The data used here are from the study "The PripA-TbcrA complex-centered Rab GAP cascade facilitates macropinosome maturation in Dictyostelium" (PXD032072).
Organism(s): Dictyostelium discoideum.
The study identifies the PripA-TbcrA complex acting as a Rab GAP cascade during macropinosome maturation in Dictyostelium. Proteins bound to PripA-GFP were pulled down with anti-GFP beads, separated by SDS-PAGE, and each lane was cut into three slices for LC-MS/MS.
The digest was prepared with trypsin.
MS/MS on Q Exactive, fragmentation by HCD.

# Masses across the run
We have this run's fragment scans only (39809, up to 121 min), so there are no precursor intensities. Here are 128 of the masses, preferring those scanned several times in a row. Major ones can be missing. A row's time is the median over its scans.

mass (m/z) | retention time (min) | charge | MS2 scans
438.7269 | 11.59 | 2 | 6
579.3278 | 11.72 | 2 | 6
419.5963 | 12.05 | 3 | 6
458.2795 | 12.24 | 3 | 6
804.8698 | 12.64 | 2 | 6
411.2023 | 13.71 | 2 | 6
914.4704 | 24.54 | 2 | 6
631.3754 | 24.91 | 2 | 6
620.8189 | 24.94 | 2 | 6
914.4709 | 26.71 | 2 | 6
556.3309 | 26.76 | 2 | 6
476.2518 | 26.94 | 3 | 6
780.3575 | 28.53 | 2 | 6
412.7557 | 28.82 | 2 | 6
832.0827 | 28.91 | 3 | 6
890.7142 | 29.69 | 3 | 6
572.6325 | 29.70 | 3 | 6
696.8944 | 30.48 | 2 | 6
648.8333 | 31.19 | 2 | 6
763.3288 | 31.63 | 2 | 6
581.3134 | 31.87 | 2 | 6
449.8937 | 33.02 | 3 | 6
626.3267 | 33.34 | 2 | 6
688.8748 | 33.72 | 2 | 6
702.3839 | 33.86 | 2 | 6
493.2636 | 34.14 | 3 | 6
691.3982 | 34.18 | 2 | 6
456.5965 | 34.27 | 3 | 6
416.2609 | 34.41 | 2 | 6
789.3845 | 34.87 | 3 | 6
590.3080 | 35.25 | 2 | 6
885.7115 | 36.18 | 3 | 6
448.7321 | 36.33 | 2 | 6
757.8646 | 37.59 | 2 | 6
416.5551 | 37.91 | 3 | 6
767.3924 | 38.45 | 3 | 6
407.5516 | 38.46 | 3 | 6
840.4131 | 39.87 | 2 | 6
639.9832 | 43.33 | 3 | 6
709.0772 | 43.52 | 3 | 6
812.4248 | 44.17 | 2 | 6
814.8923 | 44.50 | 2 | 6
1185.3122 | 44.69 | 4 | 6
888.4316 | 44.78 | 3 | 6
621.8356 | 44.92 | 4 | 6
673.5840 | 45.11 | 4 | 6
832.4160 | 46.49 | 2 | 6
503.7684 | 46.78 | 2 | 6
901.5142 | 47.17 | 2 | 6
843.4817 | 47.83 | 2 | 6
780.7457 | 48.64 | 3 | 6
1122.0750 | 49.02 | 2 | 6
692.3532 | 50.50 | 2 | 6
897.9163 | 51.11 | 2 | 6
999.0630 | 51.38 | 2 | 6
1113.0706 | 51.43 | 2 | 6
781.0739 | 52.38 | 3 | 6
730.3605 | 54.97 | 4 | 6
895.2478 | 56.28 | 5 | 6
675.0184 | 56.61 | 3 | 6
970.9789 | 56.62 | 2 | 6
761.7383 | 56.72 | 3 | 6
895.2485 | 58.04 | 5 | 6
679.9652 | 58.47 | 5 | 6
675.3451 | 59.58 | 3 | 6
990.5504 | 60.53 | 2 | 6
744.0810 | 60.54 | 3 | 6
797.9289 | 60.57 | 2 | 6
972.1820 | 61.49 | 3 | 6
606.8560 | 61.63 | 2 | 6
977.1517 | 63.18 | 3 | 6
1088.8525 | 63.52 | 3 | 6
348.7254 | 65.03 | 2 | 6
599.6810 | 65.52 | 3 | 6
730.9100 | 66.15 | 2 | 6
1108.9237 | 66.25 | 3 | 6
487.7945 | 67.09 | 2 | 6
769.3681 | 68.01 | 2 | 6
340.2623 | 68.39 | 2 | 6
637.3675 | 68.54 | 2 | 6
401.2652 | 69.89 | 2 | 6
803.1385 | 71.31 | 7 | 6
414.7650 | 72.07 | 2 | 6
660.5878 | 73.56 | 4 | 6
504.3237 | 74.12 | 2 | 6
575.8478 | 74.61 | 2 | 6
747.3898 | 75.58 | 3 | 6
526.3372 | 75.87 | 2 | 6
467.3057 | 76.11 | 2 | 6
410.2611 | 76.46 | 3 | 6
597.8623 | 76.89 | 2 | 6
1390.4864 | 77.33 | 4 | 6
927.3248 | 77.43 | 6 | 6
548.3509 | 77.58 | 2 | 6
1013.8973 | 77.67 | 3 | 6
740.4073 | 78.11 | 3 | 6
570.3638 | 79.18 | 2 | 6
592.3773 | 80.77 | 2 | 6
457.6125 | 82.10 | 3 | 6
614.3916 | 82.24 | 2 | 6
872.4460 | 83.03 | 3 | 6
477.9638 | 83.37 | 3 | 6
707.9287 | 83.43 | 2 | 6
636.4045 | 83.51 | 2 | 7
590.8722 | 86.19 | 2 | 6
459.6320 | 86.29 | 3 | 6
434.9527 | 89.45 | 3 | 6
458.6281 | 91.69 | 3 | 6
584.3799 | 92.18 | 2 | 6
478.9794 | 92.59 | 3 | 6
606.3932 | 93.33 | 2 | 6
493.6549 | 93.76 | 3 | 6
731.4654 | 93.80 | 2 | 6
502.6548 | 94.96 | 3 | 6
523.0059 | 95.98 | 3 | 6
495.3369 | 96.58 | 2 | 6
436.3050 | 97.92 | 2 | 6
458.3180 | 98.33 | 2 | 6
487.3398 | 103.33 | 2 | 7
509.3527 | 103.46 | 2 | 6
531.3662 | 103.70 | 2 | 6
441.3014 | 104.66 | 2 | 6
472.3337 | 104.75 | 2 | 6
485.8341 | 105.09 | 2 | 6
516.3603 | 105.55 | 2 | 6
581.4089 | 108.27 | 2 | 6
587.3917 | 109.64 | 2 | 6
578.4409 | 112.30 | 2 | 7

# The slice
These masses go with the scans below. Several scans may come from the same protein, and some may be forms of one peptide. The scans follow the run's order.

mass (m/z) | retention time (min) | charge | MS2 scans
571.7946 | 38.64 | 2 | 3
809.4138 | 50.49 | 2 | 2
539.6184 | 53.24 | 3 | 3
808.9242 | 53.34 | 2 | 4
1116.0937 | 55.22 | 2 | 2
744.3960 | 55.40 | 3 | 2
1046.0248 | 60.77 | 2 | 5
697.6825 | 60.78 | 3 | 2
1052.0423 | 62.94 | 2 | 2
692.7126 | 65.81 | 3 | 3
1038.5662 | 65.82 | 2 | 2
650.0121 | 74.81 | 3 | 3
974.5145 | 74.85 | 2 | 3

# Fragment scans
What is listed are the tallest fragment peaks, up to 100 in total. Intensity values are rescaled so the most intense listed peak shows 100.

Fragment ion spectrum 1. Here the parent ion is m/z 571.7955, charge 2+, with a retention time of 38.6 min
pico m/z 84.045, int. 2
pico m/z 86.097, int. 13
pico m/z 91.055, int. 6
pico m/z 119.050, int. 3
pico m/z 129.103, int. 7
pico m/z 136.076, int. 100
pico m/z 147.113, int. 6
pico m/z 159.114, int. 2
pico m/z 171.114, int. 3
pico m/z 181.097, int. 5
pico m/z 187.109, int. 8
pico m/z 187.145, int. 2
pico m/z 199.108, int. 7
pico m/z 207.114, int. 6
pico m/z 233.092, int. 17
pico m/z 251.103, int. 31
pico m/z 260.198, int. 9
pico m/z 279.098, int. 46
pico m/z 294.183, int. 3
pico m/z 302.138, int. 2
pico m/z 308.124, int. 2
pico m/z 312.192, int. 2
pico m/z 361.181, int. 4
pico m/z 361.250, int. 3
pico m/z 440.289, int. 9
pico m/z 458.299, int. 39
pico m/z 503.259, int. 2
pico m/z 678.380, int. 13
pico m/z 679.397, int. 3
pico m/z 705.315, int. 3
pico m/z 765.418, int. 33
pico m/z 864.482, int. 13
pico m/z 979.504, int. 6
Identified fragments: imm L/I (86.097), y1-H2O (129.103), imm Y (136.076), y1 (147.113), VS-CO internal (159.114), PT-CO internal (171.114), PT-H2O internal (181.097), VS internal (187.109), PT internal (199.108), a2 (251.103), y2 (260.198), b2 (279.098), PTL-H2O internal (294.183), DVS internal (302.138), SGY internal (308.124), PTL internal (312.192), y3 (361.250), y4-H2O (440.289), y4 (458.299), y6 (678.380), y7 (765.418), y8 (864.482), y9 (979.504)
Plausible peptides: {"YDVSGYPTLK": "99%"}

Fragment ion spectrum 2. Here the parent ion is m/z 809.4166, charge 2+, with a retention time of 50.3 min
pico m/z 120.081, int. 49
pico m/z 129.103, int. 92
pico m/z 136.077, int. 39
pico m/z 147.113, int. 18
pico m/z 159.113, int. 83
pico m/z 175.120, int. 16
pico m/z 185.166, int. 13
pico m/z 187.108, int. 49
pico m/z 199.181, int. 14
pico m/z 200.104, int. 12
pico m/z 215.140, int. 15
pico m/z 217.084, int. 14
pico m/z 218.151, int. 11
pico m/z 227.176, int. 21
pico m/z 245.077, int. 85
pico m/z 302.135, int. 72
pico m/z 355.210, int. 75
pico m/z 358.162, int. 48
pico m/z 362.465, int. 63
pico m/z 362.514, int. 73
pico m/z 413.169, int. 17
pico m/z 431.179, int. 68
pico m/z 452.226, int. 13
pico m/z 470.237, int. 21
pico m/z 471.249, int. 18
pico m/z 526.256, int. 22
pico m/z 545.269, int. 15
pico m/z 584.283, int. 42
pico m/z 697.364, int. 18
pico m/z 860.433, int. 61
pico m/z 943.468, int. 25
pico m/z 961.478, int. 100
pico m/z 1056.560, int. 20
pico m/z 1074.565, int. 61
Identified fragments: y1-H2O (129.103), imm Y (136.077), y1 (147.113), a2 (159.113), b2 (187.108), LL-CO internal (199.181), LT internal (215.140), DE-CO internal (217.084), y2 (218.151), LL internal (227.176), DE internal (245.077), b3 (302.135), y3 (355.210), DEL internal (358.162), b4-H2O (413.169), b4 (431.179), y4-H2O (452.226), y4 (470.237), DELL internal (471.249), b5-H2O (526.256), y5 (584.283), y6 (697.364), y7 (860.433), y8-H2O (943.468), y8 (961.478), y9-H2O (1056.560), y9 (1074.565)
Plausible peptides: {"SVDELLTYINN(deam)HAK": "98%"}

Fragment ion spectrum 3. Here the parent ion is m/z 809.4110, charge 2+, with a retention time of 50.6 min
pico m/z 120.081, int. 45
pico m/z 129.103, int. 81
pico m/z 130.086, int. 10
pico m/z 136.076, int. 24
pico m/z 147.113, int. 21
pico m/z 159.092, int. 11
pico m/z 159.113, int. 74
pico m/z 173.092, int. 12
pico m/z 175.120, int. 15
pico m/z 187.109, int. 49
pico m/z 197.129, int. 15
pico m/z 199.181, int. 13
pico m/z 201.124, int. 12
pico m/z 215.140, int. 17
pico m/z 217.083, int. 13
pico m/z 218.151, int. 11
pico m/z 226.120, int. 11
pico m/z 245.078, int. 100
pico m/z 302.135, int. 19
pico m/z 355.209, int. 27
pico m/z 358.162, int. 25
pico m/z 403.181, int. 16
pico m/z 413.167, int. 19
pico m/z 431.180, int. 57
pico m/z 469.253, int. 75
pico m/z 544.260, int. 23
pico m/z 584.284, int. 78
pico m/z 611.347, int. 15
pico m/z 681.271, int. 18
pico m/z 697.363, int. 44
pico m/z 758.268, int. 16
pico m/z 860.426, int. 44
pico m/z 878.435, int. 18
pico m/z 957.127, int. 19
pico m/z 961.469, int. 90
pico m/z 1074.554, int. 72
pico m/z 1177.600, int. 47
Same precursor as scan 2 and at about the same time. A modification may sit on another residue here, which would move the fragments between the two sites. Recurring here: that scan's y1, y2, y3, y5, y6, y7, y8 and y9.
Identified fragments: y1-H2O (129.103), y1-NH3 (130.086), imm Y (136.076), y1 (147.113), a2 (159.113), b2 (187.109), LT-H2O internal (197.129), y2-NH3 (201.124), LT internal (215.140), DE-CO internal (217.083), y2 (218.151), DE internal (245.078), b3 (302.135), y3 (355.209), DEL internal (358.162), a4 (403.181), b4-H2O (413.167), b4 (431.180), y4 (469.253), b5 (544.260), y5 (584.284), y6 (697.363), y7 (860.426), y8 (961.469), y9 (1074.554)
Plausible peptides: {"SVDELLTYIN(deam)NHAK": "90%", "SVDELLTYINN(deam)HAK": "5%"}

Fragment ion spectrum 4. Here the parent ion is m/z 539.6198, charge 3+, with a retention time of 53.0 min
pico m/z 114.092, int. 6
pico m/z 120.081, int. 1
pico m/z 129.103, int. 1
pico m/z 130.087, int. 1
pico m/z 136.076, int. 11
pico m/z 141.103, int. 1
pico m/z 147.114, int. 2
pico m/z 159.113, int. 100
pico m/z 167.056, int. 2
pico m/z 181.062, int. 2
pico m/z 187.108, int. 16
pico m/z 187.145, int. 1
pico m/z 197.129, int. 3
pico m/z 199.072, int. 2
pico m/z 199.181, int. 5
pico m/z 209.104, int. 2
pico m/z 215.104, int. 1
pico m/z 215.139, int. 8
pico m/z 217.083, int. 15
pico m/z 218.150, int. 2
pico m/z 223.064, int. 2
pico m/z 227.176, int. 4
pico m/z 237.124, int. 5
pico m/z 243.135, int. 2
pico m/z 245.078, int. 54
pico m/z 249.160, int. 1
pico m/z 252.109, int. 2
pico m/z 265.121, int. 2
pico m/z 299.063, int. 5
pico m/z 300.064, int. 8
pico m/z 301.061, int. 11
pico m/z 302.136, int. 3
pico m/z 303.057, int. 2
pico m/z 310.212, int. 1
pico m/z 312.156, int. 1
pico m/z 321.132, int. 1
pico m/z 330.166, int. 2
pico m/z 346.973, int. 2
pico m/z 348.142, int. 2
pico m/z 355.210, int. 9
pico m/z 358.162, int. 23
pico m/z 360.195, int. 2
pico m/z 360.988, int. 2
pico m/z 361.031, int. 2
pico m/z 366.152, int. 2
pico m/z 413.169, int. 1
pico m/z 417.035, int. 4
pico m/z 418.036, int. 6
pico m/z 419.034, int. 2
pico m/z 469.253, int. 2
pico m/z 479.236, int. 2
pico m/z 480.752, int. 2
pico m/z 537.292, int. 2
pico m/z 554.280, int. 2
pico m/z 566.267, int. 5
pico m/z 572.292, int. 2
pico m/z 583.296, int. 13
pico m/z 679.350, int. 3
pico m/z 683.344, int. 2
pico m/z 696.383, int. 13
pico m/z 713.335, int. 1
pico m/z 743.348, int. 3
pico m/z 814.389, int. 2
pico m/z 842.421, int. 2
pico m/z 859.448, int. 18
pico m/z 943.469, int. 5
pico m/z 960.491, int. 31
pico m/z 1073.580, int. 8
Against scan 3, the neutral mass is about 0.97 Da lighter. Shared peaks include scan 3's b2, b3, y1, y2, y3 and y4. Shifted by that mass: scan 3's y6 to 696.383, y7 to 859.448, y8 to 960.491, y9 to 1073.580.
Identified fragments: y1-H2O (129.103), y1-NH3 (130.087), imm Y (136.076), y1 (147.114), a2 (159.113), b2 (187.108), LT-CO internal (187.145), LT-H2O internal (197.129), LL-CO internal (199.181), HA internal (209.104), VD internal (215.104), LT internal (215.139), DE-CO internal (217.083), y2 (218.150), LL internal (227.176), TY-CO internal (237.124), EL internal (243.135), DE internal (245.078), NH internal (252.109), TY internal (265.121), b3 (302.136), y3 (355.210), DEL internal (358.162), NNH internal (366.152), b4-H2O (413.169), y4 (469.253), INNH internal (479.236), y8^2 (480.752), y9^2 (537.292), y5-NH3 (566.267), y5 (583.296), y6-NH3 (679.350), y6 (696.383), y7-NH3 (842.421), y7 (859.448), y8-NH3 (943.469), y8 (960.491), y9 (1073.580)
Plausible peptides: {"SVDELLTYINNHAK": "99%"}

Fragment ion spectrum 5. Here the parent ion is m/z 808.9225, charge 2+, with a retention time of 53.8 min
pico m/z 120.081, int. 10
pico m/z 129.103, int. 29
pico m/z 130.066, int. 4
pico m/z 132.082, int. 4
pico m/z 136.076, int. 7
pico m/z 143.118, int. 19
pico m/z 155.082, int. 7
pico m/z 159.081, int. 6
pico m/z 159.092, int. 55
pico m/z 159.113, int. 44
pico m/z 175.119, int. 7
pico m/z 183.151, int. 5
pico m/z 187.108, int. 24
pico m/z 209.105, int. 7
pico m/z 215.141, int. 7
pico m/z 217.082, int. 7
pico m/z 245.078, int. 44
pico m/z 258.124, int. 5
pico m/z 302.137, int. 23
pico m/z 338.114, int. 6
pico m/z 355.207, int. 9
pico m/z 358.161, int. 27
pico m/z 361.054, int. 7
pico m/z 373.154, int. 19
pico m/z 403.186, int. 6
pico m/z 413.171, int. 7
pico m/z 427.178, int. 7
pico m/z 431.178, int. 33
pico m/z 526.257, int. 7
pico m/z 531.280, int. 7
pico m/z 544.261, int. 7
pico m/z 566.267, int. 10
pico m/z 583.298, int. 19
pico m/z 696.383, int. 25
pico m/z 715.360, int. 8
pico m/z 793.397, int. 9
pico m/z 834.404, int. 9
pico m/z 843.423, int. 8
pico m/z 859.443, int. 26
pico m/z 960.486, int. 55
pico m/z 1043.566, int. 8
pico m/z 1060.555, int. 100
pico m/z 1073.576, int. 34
The same neutral mass as scan 4, in a different charge state. Recurring here: scan 4's b2, b3, y3, y5, y6, y7, y8 and y9.
Identified fragments: y1-H2O (129.103), imm Y (136.076), a2 (159.113), b2 (187.108), HA internal (209.105), LT internal (215.141), DE-CO internal (217.082), DE internal (245.078), b3 (302.137), y3 (355.207), DEL internal (358.161), a4 (403.186), b4-H2O (413.171), b4 (431.178), b5-H2O (526.257), b5 (544.261), y5-NH3 (566.267), y5 (583.298), y6 (696.383), y7 (859.443), y8 (960.486), y9 (1073.576)
Plausible peptides: {"SVDELLTYINNHAK": "99%"}

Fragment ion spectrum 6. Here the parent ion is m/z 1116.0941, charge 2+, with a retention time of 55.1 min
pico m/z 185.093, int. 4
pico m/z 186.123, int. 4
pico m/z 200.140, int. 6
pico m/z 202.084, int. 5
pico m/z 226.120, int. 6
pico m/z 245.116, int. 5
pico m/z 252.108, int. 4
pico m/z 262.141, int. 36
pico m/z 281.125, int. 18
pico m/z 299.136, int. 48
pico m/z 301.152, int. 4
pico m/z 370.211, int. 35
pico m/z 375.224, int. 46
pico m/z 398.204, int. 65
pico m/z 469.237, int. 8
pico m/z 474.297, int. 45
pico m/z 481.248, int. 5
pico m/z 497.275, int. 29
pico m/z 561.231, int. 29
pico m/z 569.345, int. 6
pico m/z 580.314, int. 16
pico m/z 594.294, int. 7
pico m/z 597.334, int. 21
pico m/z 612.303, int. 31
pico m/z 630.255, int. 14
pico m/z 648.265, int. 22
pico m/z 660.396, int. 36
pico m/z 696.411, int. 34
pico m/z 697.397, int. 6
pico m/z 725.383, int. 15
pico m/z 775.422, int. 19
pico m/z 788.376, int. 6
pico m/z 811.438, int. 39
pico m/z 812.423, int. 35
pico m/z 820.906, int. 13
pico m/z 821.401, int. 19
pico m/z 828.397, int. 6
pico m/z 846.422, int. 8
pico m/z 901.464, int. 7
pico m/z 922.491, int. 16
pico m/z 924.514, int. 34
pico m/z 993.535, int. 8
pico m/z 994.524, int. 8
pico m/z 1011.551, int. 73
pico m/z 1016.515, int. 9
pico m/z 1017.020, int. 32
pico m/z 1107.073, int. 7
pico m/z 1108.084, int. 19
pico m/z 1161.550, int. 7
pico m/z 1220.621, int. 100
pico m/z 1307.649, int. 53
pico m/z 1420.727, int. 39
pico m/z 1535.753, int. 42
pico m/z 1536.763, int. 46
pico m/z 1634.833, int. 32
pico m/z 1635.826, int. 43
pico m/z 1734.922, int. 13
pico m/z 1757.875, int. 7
Identified fragments: PS internal (185.093), b2 (200.140), SN internal (202.084), y2-NH3 (245.116), y2 (262.141), PSN-H2O internal (281.125), PSN internal (299.136), SNV internal (301.152), y3 (375.224), PSNV internal (398.204), y4 (474.297), b5-NH3 (481.248), b10-H2O^2 (497.275), PSNFD internal (561.231), a6 (569.345), b6-NH3 (580.314), b6 (597.334), PSNVVD internal (612.303), PSNFDS internal (648.265), y6 (660.396), b7 (696.411), y7 (775.422), b8 (811.438), b16-H2O^2 (820.906), b16-NH3^2 (821.401), y8 (922.491), b9 (924.514), b10-H2O (993.535), b10-NH3 (994.524), b10 (1011.551), y19^2 (1016.515), prec-H2O^2 (1107.073), y11 (1220.621), y12 (1307.649), y13 (1420.727), y14 (1535.753), y14 M+1 (1536.763), y15 (1634.833), y15 M+1 (1635.826), b17 (1757.875)
Plausible peptides: {"KAPSNVVDLSPSNFDSVVLDK": "99%"}

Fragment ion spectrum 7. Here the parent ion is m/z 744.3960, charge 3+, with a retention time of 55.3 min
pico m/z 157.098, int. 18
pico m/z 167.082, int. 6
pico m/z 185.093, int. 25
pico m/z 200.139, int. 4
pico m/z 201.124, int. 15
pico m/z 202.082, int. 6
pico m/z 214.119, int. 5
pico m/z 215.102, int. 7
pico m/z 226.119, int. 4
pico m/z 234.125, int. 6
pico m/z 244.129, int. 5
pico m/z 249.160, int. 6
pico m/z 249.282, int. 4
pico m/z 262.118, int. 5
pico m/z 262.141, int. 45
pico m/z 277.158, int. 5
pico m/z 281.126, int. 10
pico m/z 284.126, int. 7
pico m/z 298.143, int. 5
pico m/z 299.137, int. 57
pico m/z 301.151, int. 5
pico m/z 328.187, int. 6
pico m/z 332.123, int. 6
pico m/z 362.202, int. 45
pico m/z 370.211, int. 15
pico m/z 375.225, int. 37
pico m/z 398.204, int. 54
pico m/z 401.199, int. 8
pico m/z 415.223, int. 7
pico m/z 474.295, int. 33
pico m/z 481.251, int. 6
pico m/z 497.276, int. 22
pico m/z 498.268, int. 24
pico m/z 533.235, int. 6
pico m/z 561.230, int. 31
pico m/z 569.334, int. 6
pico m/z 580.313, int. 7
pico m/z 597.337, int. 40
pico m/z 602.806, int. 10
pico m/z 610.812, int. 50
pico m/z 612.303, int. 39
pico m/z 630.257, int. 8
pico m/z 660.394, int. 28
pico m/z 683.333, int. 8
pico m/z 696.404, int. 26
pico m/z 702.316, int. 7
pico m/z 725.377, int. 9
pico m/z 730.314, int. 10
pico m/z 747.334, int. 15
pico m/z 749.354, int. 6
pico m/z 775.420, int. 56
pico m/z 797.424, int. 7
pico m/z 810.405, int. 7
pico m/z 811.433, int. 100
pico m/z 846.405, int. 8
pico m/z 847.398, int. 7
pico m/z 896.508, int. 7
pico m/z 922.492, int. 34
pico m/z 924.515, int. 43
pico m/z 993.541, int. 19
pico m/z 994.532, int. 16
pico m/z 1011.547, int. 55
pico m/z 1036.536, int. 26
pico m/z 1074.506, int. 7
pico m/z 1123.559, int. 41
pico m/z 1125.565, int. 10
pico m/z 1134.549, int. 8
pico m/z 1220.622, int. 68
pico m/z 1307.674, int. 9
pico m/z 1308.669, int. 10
The same neutral mass as scan 6, at another charge and at about the same time. Shared peaks include that scan's b10, y2, y3, y4, y6, y7, y8 and y11.
Identified fragments: PS-CO internal (157.098), PS-H2O internal (167.082), PS internal (185.093), b2 (200.139), LS internal (201.124), SN internal (202.082), NV internal (214.119), VD internal (215.102), NF-CO internal (234.125), y2-H2O (244.129), NF internal (262.118), y2 (262.141), PSN-H2O internal (281.126), PSN internal (299.137), SNV internal (301.151), VDL internal (328.187), y3 (375.225), PSNV internal (398.204), VDLS internal (415.223), y4 (474.295), b10-H2O^2 (497.276), b5 (498.268), PSNFD internal (561.230), b6-NH3 (580.313), b6 (597.337), y11^2 (610.812), PSNVVD internal (612.303), y6 (660.394), b7 (696.404), y7 (775.420), b8 (811.433), y8 (922.492), b9 (924.515), b10-H2O (993.541), b10-NH3 (994.532), b10 (1011.547), y9 (1036.536), y10 (1123.559), y11 (1220.622)
Plausible peptides: {"KAPSNVVDLSPSNFDSVVLDK": "99%"}

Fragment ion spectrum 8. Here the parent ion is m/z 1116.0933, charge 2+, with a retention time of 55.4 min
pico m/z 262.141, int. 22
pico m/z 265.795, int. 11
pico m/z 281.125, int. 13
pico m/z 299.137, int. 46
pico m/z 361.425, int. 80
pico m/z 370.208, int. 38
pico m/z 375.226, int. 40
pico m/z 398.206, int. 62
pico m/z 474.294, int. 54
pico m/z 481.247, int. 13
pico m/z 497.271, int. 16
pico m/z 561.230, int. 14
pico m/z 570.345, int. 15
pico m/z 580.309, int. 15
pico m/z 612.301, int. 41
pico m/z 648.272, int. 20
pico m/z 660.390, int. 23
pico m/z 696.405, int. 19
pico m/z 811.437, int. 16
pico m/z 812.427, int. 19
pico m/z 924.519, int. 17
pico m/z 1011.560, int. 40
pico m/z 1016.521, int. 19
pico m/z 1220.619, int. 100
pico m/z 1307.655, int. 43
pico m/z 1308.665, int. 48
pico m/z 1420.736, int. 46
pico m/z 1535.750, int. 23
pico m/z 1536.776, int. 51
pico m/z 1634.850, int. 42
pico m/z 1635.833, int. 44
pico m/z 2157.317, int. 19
The same precursor as scan 6 and at about the same time. Shared peaks include that scan's y4, y6, y11, y12, y13, y14, y15 and y19^2.
Identified fragments: y2 (262.141), PSN-H2O internal (281.125), PSN internal (299.137), y3 (375.226), PSNV internal (398.206), y4 (474.294), b5-NH3 (481.247), b10-H2O^2 (497.271), PSNFD internal (561.230), b6-NH3 (580.309), PSNVVD internal (612.301), y6 (660.390), b7 (696.405), b8 (811.437), b9 (924.519), b10 (1011.560), y19^2 (1016.521), y11 (1220.619), y12 (1307.655), y12 M+1 (1308.665), y13 (1420.736), y14 (1535.750), y15 (1634.850)
Plausible peptides: {"KAPSNVVDLSPSNFDSVVLDK": "99%"}

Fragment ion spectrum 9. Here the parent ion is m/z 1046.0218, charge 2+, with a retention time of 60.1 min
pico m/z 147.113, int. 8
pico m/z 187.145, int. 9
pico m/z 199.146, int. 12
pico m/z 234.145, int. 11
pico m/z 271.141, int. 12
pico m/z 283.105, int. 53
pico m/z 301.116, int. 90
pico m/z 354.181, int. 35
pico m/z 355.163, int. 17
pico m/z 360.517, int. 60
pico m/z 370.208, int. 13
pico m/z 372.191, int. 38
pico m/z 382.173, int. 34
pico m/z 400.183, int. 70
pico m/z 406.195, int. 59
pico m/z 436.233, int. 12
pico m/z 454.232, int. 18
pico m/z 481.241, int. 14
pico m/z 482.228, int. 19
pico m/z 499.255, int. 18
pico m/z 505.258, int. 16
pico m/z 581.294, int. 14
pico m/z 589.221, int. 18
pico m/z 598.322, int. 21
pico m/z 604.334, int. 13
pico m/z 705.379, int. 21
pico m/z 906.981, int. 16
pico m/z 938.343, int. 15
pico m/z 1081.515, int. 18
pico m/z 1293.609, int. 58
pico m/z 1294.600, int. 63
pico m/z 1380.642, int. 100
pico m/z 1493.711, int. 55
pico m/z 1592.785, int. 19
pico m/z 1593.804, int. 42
Identified fragments: y1 (147.113), VV internal (199.146), y2 (234.145), GNV internal (271.141), b3-H2O (283.105), b3 (301.116), GNVV internal (370.208), a4 (372.191), b4-H2O (382.173), b4 (400.183), y4 (406.195), b5-H2O (481.241), b5-NH3 (482.228), b5 (499.255), y5 (505.258), b6-NH3 (581.294), b6 (598.322), y6 (604.334), y7 (705.379), y10 (1081.515), y12 (1293.609), y13 (1380.642), y14 (1493.711), y15 (1592.785)
Plausible peptides: {"EGNVVVLSPDNFDTVVDGSK": "99%"}

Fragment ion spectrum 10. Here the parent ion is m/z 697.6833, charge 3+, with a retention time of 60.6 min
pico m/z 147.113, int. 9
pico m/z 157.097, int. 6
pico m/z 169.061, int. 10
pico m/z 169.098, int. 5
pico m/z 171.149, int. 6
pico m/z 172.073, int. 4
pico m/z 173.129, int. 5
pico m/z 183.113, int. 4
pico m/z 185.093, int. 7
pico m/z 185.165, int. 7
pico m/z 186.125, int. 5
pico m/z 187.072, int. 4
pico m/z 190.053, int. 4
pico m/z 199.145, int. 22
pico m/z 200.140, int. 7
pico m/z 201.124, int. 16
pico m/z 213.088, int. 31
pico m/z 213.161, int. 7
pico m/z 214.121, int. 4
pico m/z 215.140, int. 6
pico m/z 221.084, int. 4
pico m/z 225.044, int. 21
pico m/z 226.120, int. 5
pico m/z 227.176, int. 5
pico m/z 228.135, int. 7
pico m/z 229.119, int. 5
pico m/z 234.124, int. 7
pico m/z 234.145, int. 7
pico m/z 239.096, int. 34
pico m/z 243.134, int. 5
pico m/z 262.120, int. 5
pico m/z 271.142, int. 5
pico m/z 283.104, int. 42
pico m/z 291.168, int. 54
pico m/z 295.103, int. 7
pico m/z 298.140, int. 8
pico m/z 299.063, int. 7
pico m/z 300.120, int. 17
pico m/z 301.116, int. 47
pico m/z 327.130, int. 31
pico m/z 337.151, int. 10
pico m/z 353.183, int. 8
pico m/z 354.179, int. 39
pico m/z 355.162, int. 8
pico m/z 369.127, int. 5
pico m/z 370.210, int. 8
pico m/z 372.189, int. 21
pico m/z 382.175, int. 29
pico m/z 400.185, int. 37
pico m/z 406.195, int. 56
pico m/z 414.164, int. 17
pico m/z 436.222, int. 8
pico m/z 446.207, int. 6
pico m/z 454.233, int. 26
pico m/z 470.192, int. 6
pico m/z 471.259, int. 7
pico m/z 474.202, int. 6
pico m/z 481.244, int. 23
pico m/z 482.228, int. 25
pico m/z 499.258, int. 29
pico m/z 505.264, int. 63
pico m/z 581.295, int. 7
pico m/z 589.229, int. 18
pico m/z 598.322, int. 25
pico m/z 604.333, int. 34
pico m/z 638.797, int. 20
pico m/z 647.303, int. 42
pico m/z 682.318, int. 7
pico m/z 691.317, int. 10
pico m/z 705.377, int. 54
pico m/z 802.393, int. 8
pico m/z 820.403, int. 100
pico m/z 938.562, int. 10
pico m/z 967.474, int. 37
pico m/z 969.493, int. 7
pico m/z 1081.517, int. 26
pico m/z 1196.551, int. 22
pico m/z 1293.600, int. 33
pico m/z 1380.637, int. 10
Same neutral mass as scan 9, at another charge and at about the same time. Shared peaks include scan 9's y2, y4, y5, y6, y7, y10, y12 and y13.
Identified fragments: y1 (147.113), SP-CO internal (157.097), b2-H2O (169.061), VV-CO internal (171.149), GN internal (172.073), LS-CO internal (173.129), LS-H2O internal (183.113), SP internal (185.093), VL-CO internal (185.165), NV-CO internal (186.125), b2 (187.072), VV internal (199.145), LS internal (201.124), PD internal (213.088), VL internal (213.161), NV internal (214.121), NF-CO internal (234.124), y2 (234.145), NF internal (262.120), GNV internal (271.142), b3-H2O (283.104), y3 (291.168), SPD internal (300.120), b3 (301.116), PDN internal (327.130), GNVV internal (370.210), a4 (372.189), b4-H2O (382.175), b4 (400.185), y4 (406.195), SPDN internal (414.164), a5 (471.259), PDNF internal (474.202), b5-H2O (481.244), b5-NH3 (482.228), b5 (499.258), y5 (505.264), b6-NH3 (581.295), PDNFD internal (589.229), b6 (598.322), y6 (604.333), y12-NH3^2 (638.797), y12^2 (647.303), y7 (705.377), y8-H2O (802.393), y8 (820.403), y9 (967.474), y10 (1081.517), y11 (1196.551), y12 (1293.600), y13 (1380.637)
Plausible peptides: {"EGNVVVLSPDNFDTVVDGSK": "99%"}

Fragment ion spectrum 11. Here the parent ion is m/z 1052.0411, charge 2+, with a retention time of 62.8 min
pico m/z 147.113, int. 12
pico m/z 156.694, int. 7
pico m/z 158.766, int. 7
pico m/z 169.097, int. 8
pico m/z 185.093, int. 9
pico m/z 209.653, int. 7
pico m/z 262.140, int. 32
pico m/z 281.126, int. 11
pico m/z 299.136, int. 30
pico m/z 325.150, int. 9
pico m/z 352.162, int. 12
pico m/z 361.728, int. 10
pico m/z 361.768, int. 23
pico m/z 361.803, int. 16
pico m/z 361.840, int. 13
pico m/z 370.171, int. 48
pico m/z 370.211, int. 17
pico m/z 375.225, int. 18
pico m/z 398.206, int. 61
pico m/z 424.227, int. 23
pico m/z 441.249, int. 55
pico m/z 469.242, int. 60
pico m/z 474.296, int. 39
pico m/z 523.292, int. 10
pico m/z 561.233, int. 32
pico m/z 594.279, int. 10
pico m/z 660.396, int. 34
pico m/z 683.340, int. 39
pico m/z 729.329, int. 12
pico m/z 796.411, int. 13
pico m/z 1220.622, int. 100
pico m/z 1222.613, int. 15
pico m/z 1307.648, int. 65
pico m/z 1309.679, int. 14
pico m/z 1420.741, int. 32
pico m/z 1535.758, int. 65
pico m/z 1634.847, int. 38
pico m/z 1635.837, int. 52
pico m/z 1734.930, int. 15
Relative to scan 7, the neutral mass is about 128.10 Da lighter. Shared peaks include scan 7's y2, y3, y4, y6 and y11. Moved by the same mass: scan 7's b5 to 370.171 (b4 here), b6 to 469.242 (b5 here), b8 to 683.340 (b7 here), b9 to 796.411 (b8 here).
Identified fragments: y1 (147.113), b2 (169.097), PS internal (185.093), y2 (262.140), PSN-H2O internal (281.126), PSN internal (299.136), b4-H2O (352.162), b4 (370.171), y3 (375.225), PSNV internal (398.206), a5 (441.249), b5 (469.242), y4 (474.296), PSNFD internal (561.233), y6 (660.396), b7 (683.340), b8 (796.411), y11 (1220.622), y12 (1307.648), y13 (1420.741), y14 (1535.758), y15 (1634.847), y15 M+1 (1635.837)
Plausible peptides: {"APSNVVDLSPSNFDSVVLDK": "99%"}

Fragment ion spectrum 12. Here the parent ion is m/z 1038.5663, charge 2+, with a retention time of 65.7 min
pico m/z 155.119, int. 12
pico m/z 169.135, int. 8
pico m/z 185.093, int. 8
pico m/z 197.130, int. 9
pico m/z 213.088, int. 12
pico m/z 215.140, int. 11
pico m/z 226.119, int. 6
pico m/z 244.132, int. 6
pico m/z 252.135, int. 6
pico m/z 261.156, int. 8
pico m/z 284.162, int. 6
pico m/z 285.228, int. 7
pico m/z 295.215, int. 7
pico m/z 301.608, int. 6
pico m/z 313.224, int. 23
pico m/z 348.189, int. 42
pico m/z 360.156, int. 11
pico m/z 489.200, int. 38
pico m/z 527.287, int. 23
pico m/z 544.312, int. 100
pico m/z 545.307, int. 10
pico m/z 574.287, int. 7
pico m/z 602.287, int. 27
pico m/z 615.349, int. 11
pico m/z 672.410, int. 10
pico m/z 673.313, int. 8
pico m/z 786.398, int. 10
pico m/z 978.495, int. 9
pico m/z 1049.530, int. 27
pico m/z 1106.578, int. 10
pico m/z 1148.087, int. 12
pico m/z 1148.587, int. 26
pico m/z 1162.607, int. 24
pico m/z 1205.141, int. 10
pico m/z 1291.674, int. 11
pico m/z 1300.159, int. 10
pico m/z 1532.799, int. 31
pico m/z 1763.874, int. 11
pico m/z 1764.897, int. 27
Identified fragments: PV-CO internal (169.135), PD-CO internal (185.093), PV internal (197.130), PD internal (213.088), y2-NH3 (244.132), y2 (261.156), PVS internal (284.162), a3 (285.228), b3-H2O (295.215), b3 (313.224), y3 (348.189), PDF internal (360.156), PDFE internal (489.200), y5-NH3 (527.287), y5 (544.312), PDFEI internal (602.287), y6 (615.349), y9 (978.495), y10 (1049.530), y11 (1162.607), b14 (1532.799), y16 (1763.874)
Plausible peptides: {"KLAPDFEILADTFAPVSNK": "90%"}

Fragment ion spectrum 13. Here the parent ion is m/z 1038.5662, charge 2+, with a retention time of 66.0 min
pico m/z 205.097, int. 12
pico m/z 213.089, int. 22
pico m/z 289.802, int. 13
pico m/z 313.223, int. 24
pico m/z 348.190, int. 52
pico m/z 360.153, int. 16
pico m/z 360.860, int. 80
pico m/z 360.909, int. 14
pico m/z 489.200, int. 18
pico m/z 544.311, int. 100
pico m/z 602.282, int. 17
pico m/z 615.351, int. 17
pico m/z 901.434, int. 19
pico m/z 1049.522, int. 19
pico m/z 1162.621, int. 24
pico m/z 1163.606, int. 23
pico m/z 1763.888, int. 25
Same precursor as scan 12 and at about the same time. Recurring here: that scan's b3, y3, y5, y6, y10, y11 and y16.
Identified fragments: PD internal (213.089), b3 (313.223), y3 (348.190), PDFE internal (489.200), y5 (544.311), PDFEI internal (602.282), y6 (615.351), y10 (1049.522), y11 (1162.621), y16 (1763.888)
Plausible peptides: {"KLAPDFEILADTFAPVSNK": "90%"}

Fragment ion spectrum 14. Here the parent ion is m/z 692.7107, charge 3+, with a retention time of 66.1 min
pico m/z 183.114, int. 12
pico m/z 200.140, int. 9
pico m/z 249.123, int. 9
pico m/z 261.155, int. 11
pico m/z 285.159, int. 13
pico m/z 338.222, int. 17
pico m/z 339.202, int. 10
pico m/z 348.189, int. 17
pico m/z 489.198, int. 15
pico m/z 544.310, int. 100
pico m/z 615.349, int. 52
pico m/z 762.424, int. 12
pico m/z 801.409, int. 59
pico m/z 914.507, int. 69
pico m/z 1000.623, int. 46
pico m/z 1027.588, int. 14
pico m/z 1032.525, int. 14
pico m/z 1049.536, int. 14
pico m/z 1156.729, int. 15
The same neutral mass as scan 13, at another charge and at about the same time. Recurring here: that scan's y3, y5, y6 and y10.
Identified fragments: TF internal (249.123), y2 (261.155), y3 (348.189), PDFE internal (489.198), y5 (544.310), y6 (615.349), y7 (762.424), b7 (801.409), b8 (914.507), b9 (1027.588), y10 (1049.536)
Plausible peptides: {"KLAPDFEILADTFAPVSNK": "90%"}

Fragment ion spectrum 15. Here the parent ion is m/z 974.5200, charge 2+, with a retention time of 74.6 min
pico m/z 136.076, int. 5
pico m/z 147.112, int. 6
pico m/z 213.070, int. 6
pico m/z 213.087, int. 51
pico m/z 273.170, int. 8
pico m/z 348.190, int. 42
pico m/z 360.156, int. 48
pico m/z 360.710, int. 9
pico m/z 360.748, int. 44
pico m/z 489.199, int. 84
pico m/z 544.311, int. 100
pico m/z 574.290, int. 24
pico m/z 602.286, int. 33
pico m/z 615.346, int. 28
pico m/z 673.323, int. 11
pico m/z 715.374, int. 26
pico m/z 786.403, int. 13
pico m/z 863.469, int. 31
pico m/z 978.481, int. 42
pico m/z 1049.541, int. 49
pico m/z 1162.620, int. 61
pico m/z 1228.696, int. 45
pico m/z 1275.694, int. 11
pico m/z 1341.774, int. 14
Against scan 14, this peptide measures about 128.08 Da lighter. The peaks in common include scan 14's y3, y5, y6 and y10. Moved by the same mass: that scan's b7 to 673.323 (b6 here), b8 to 786.403 (b7 here).
Identified fragments: y1 (147.112), PD internal (213.087), y3 (348.190), PDF internal (360.156), PDFE internal (489.199), y5 (544.311), PDFEI internal (602.286), y6 (615.346), b6 (673.323), b7 (786.403), y8 (863.469), y9 (978.481), y10 (1049.541), y11 (1162.620), y12 (1275.694)
Plausible peptides: {"LAPDFEILADTFAPVSNK": "90%"}

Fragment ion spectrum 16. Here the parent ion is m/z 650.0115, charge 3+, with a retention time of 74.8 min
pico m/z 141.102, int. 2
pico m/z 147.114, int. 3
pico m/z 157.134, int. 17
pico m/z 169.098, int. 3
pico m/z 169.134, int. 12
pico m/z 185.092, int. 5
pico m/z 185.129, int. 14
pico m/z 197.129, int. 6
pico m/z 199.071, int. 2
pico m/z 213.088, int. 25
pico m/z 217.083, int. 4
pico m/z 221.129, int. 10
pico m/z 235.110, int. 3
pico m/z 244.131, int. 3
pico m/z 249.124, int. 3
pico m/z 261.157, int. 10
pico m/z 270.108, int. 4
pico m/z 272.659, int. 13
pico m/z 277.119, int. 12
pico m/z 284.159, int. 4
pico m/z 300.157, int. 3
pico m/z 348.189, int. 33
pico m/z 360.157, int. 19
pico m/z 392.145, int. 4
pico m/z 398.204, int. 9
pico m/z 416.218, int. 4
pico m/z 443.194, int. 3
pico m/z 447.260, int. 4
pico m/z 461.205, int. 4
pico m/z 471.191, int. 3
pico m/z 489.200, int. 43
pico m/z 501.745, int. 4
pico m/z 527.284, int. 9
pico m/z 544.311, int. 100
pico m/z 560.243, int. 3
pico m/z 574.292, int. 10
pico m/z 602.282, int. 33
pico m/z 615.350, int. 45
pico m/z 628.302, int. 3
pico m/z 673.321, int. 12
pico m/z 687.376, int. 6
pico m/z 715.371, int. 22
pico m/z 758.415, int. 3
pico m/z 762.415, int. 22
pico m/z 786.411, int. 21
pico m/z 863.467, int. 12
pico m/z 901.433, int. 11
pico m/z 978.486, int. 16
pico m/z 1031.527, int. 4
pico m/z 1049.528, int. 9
Same neutral mass as scan 15, in a different charge state and at about the same time. Recurring here: that scan's b7, y1, y3, y5, y6, y8, y9 and y10.
Identified fragments: AP-CO internal (141.102), y1 (147.114), a2 (157.134), AP internal (169.098), PV-CO internal (169.134), PD-CO internal (185.092), b2 (185.129), PV internal (197.129), DT-H2O internal (199.071), PD internal (213.088), DT internal (217.083), TF-CO internal (221.129), y2-NH3 (244.131), TF internal (249.124), y2 (261.157), y5^2 (272.659), FE internal (277.119), PVS internal (284.159), LAD internal (300.157), y3 (348.189), PDF internal (360.157), DFE internal (392.145), PVSN internal (398.204), y4 (447.260), PDFE internal (489.200), y5-NH3 (527.284), y5 (544.311), PDFEI internal (602.282), y6 (615.350), b6 (673.321), PDFEIL internal (715.371), a7 (758.415), y7 (762.415), b7 (786.411), y8 (863.467), y9 (978.486), y10-H2O (1031.527), y10 (1049.528)
Plausible peptides: {"LAPDFEILADTFAPVSNK": "99%"}

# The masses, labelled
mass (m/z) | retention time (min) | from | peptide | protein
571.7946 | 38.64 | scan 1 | YDVSGYPTLK | pdi1
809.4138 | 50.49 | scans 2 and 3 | SVDELLTYINN(deam)HAK | pdi1
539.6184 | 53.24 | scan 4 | SVDELLTYINNHAK | pdi1
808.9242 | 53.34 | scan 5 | SVDELLTYINNHAK | pdi1
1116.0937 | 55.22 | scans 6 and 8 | KAPSNVVDLSPSNFDSVVLDK | pdi1
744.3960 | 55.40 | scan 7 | KAPSNVVDLSPSNFDSVVLDK | pdi1
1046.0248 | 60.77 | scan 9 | EGNVVVLSPDNFDTVVDGSK | pdi1
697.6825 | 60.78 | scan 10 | EGNVVVLSPDNFDTVVDGSK | pdi1
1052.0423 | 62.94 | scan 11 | APSNVVDLSPSNFDSVVLDK | pdi1
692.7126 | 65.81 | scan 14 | KLAPDFEILADTFAPVSNK | pdi1
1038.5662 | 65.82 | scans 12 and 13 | KLAPDFEILADTFAPVSNK | pdi1
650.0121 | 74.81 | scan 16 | LAPDFEILADTFAPVSNK | pdi1
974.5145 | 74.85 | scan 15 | LAPDFEILADTFAPVSNK | pdi1

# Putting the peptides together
- Scans 1, 2, 3, 4, 5, 6, 7, 8, 9, 10, 11, 12, 13, 14, 15 and 16: 7 peptides of Protein disulfide-isomerase 1 (pdi1, Q86IA3). These scans cover residues 21-40, 56-74, 94-103, 119-132 and 139-159 of its 363 residues.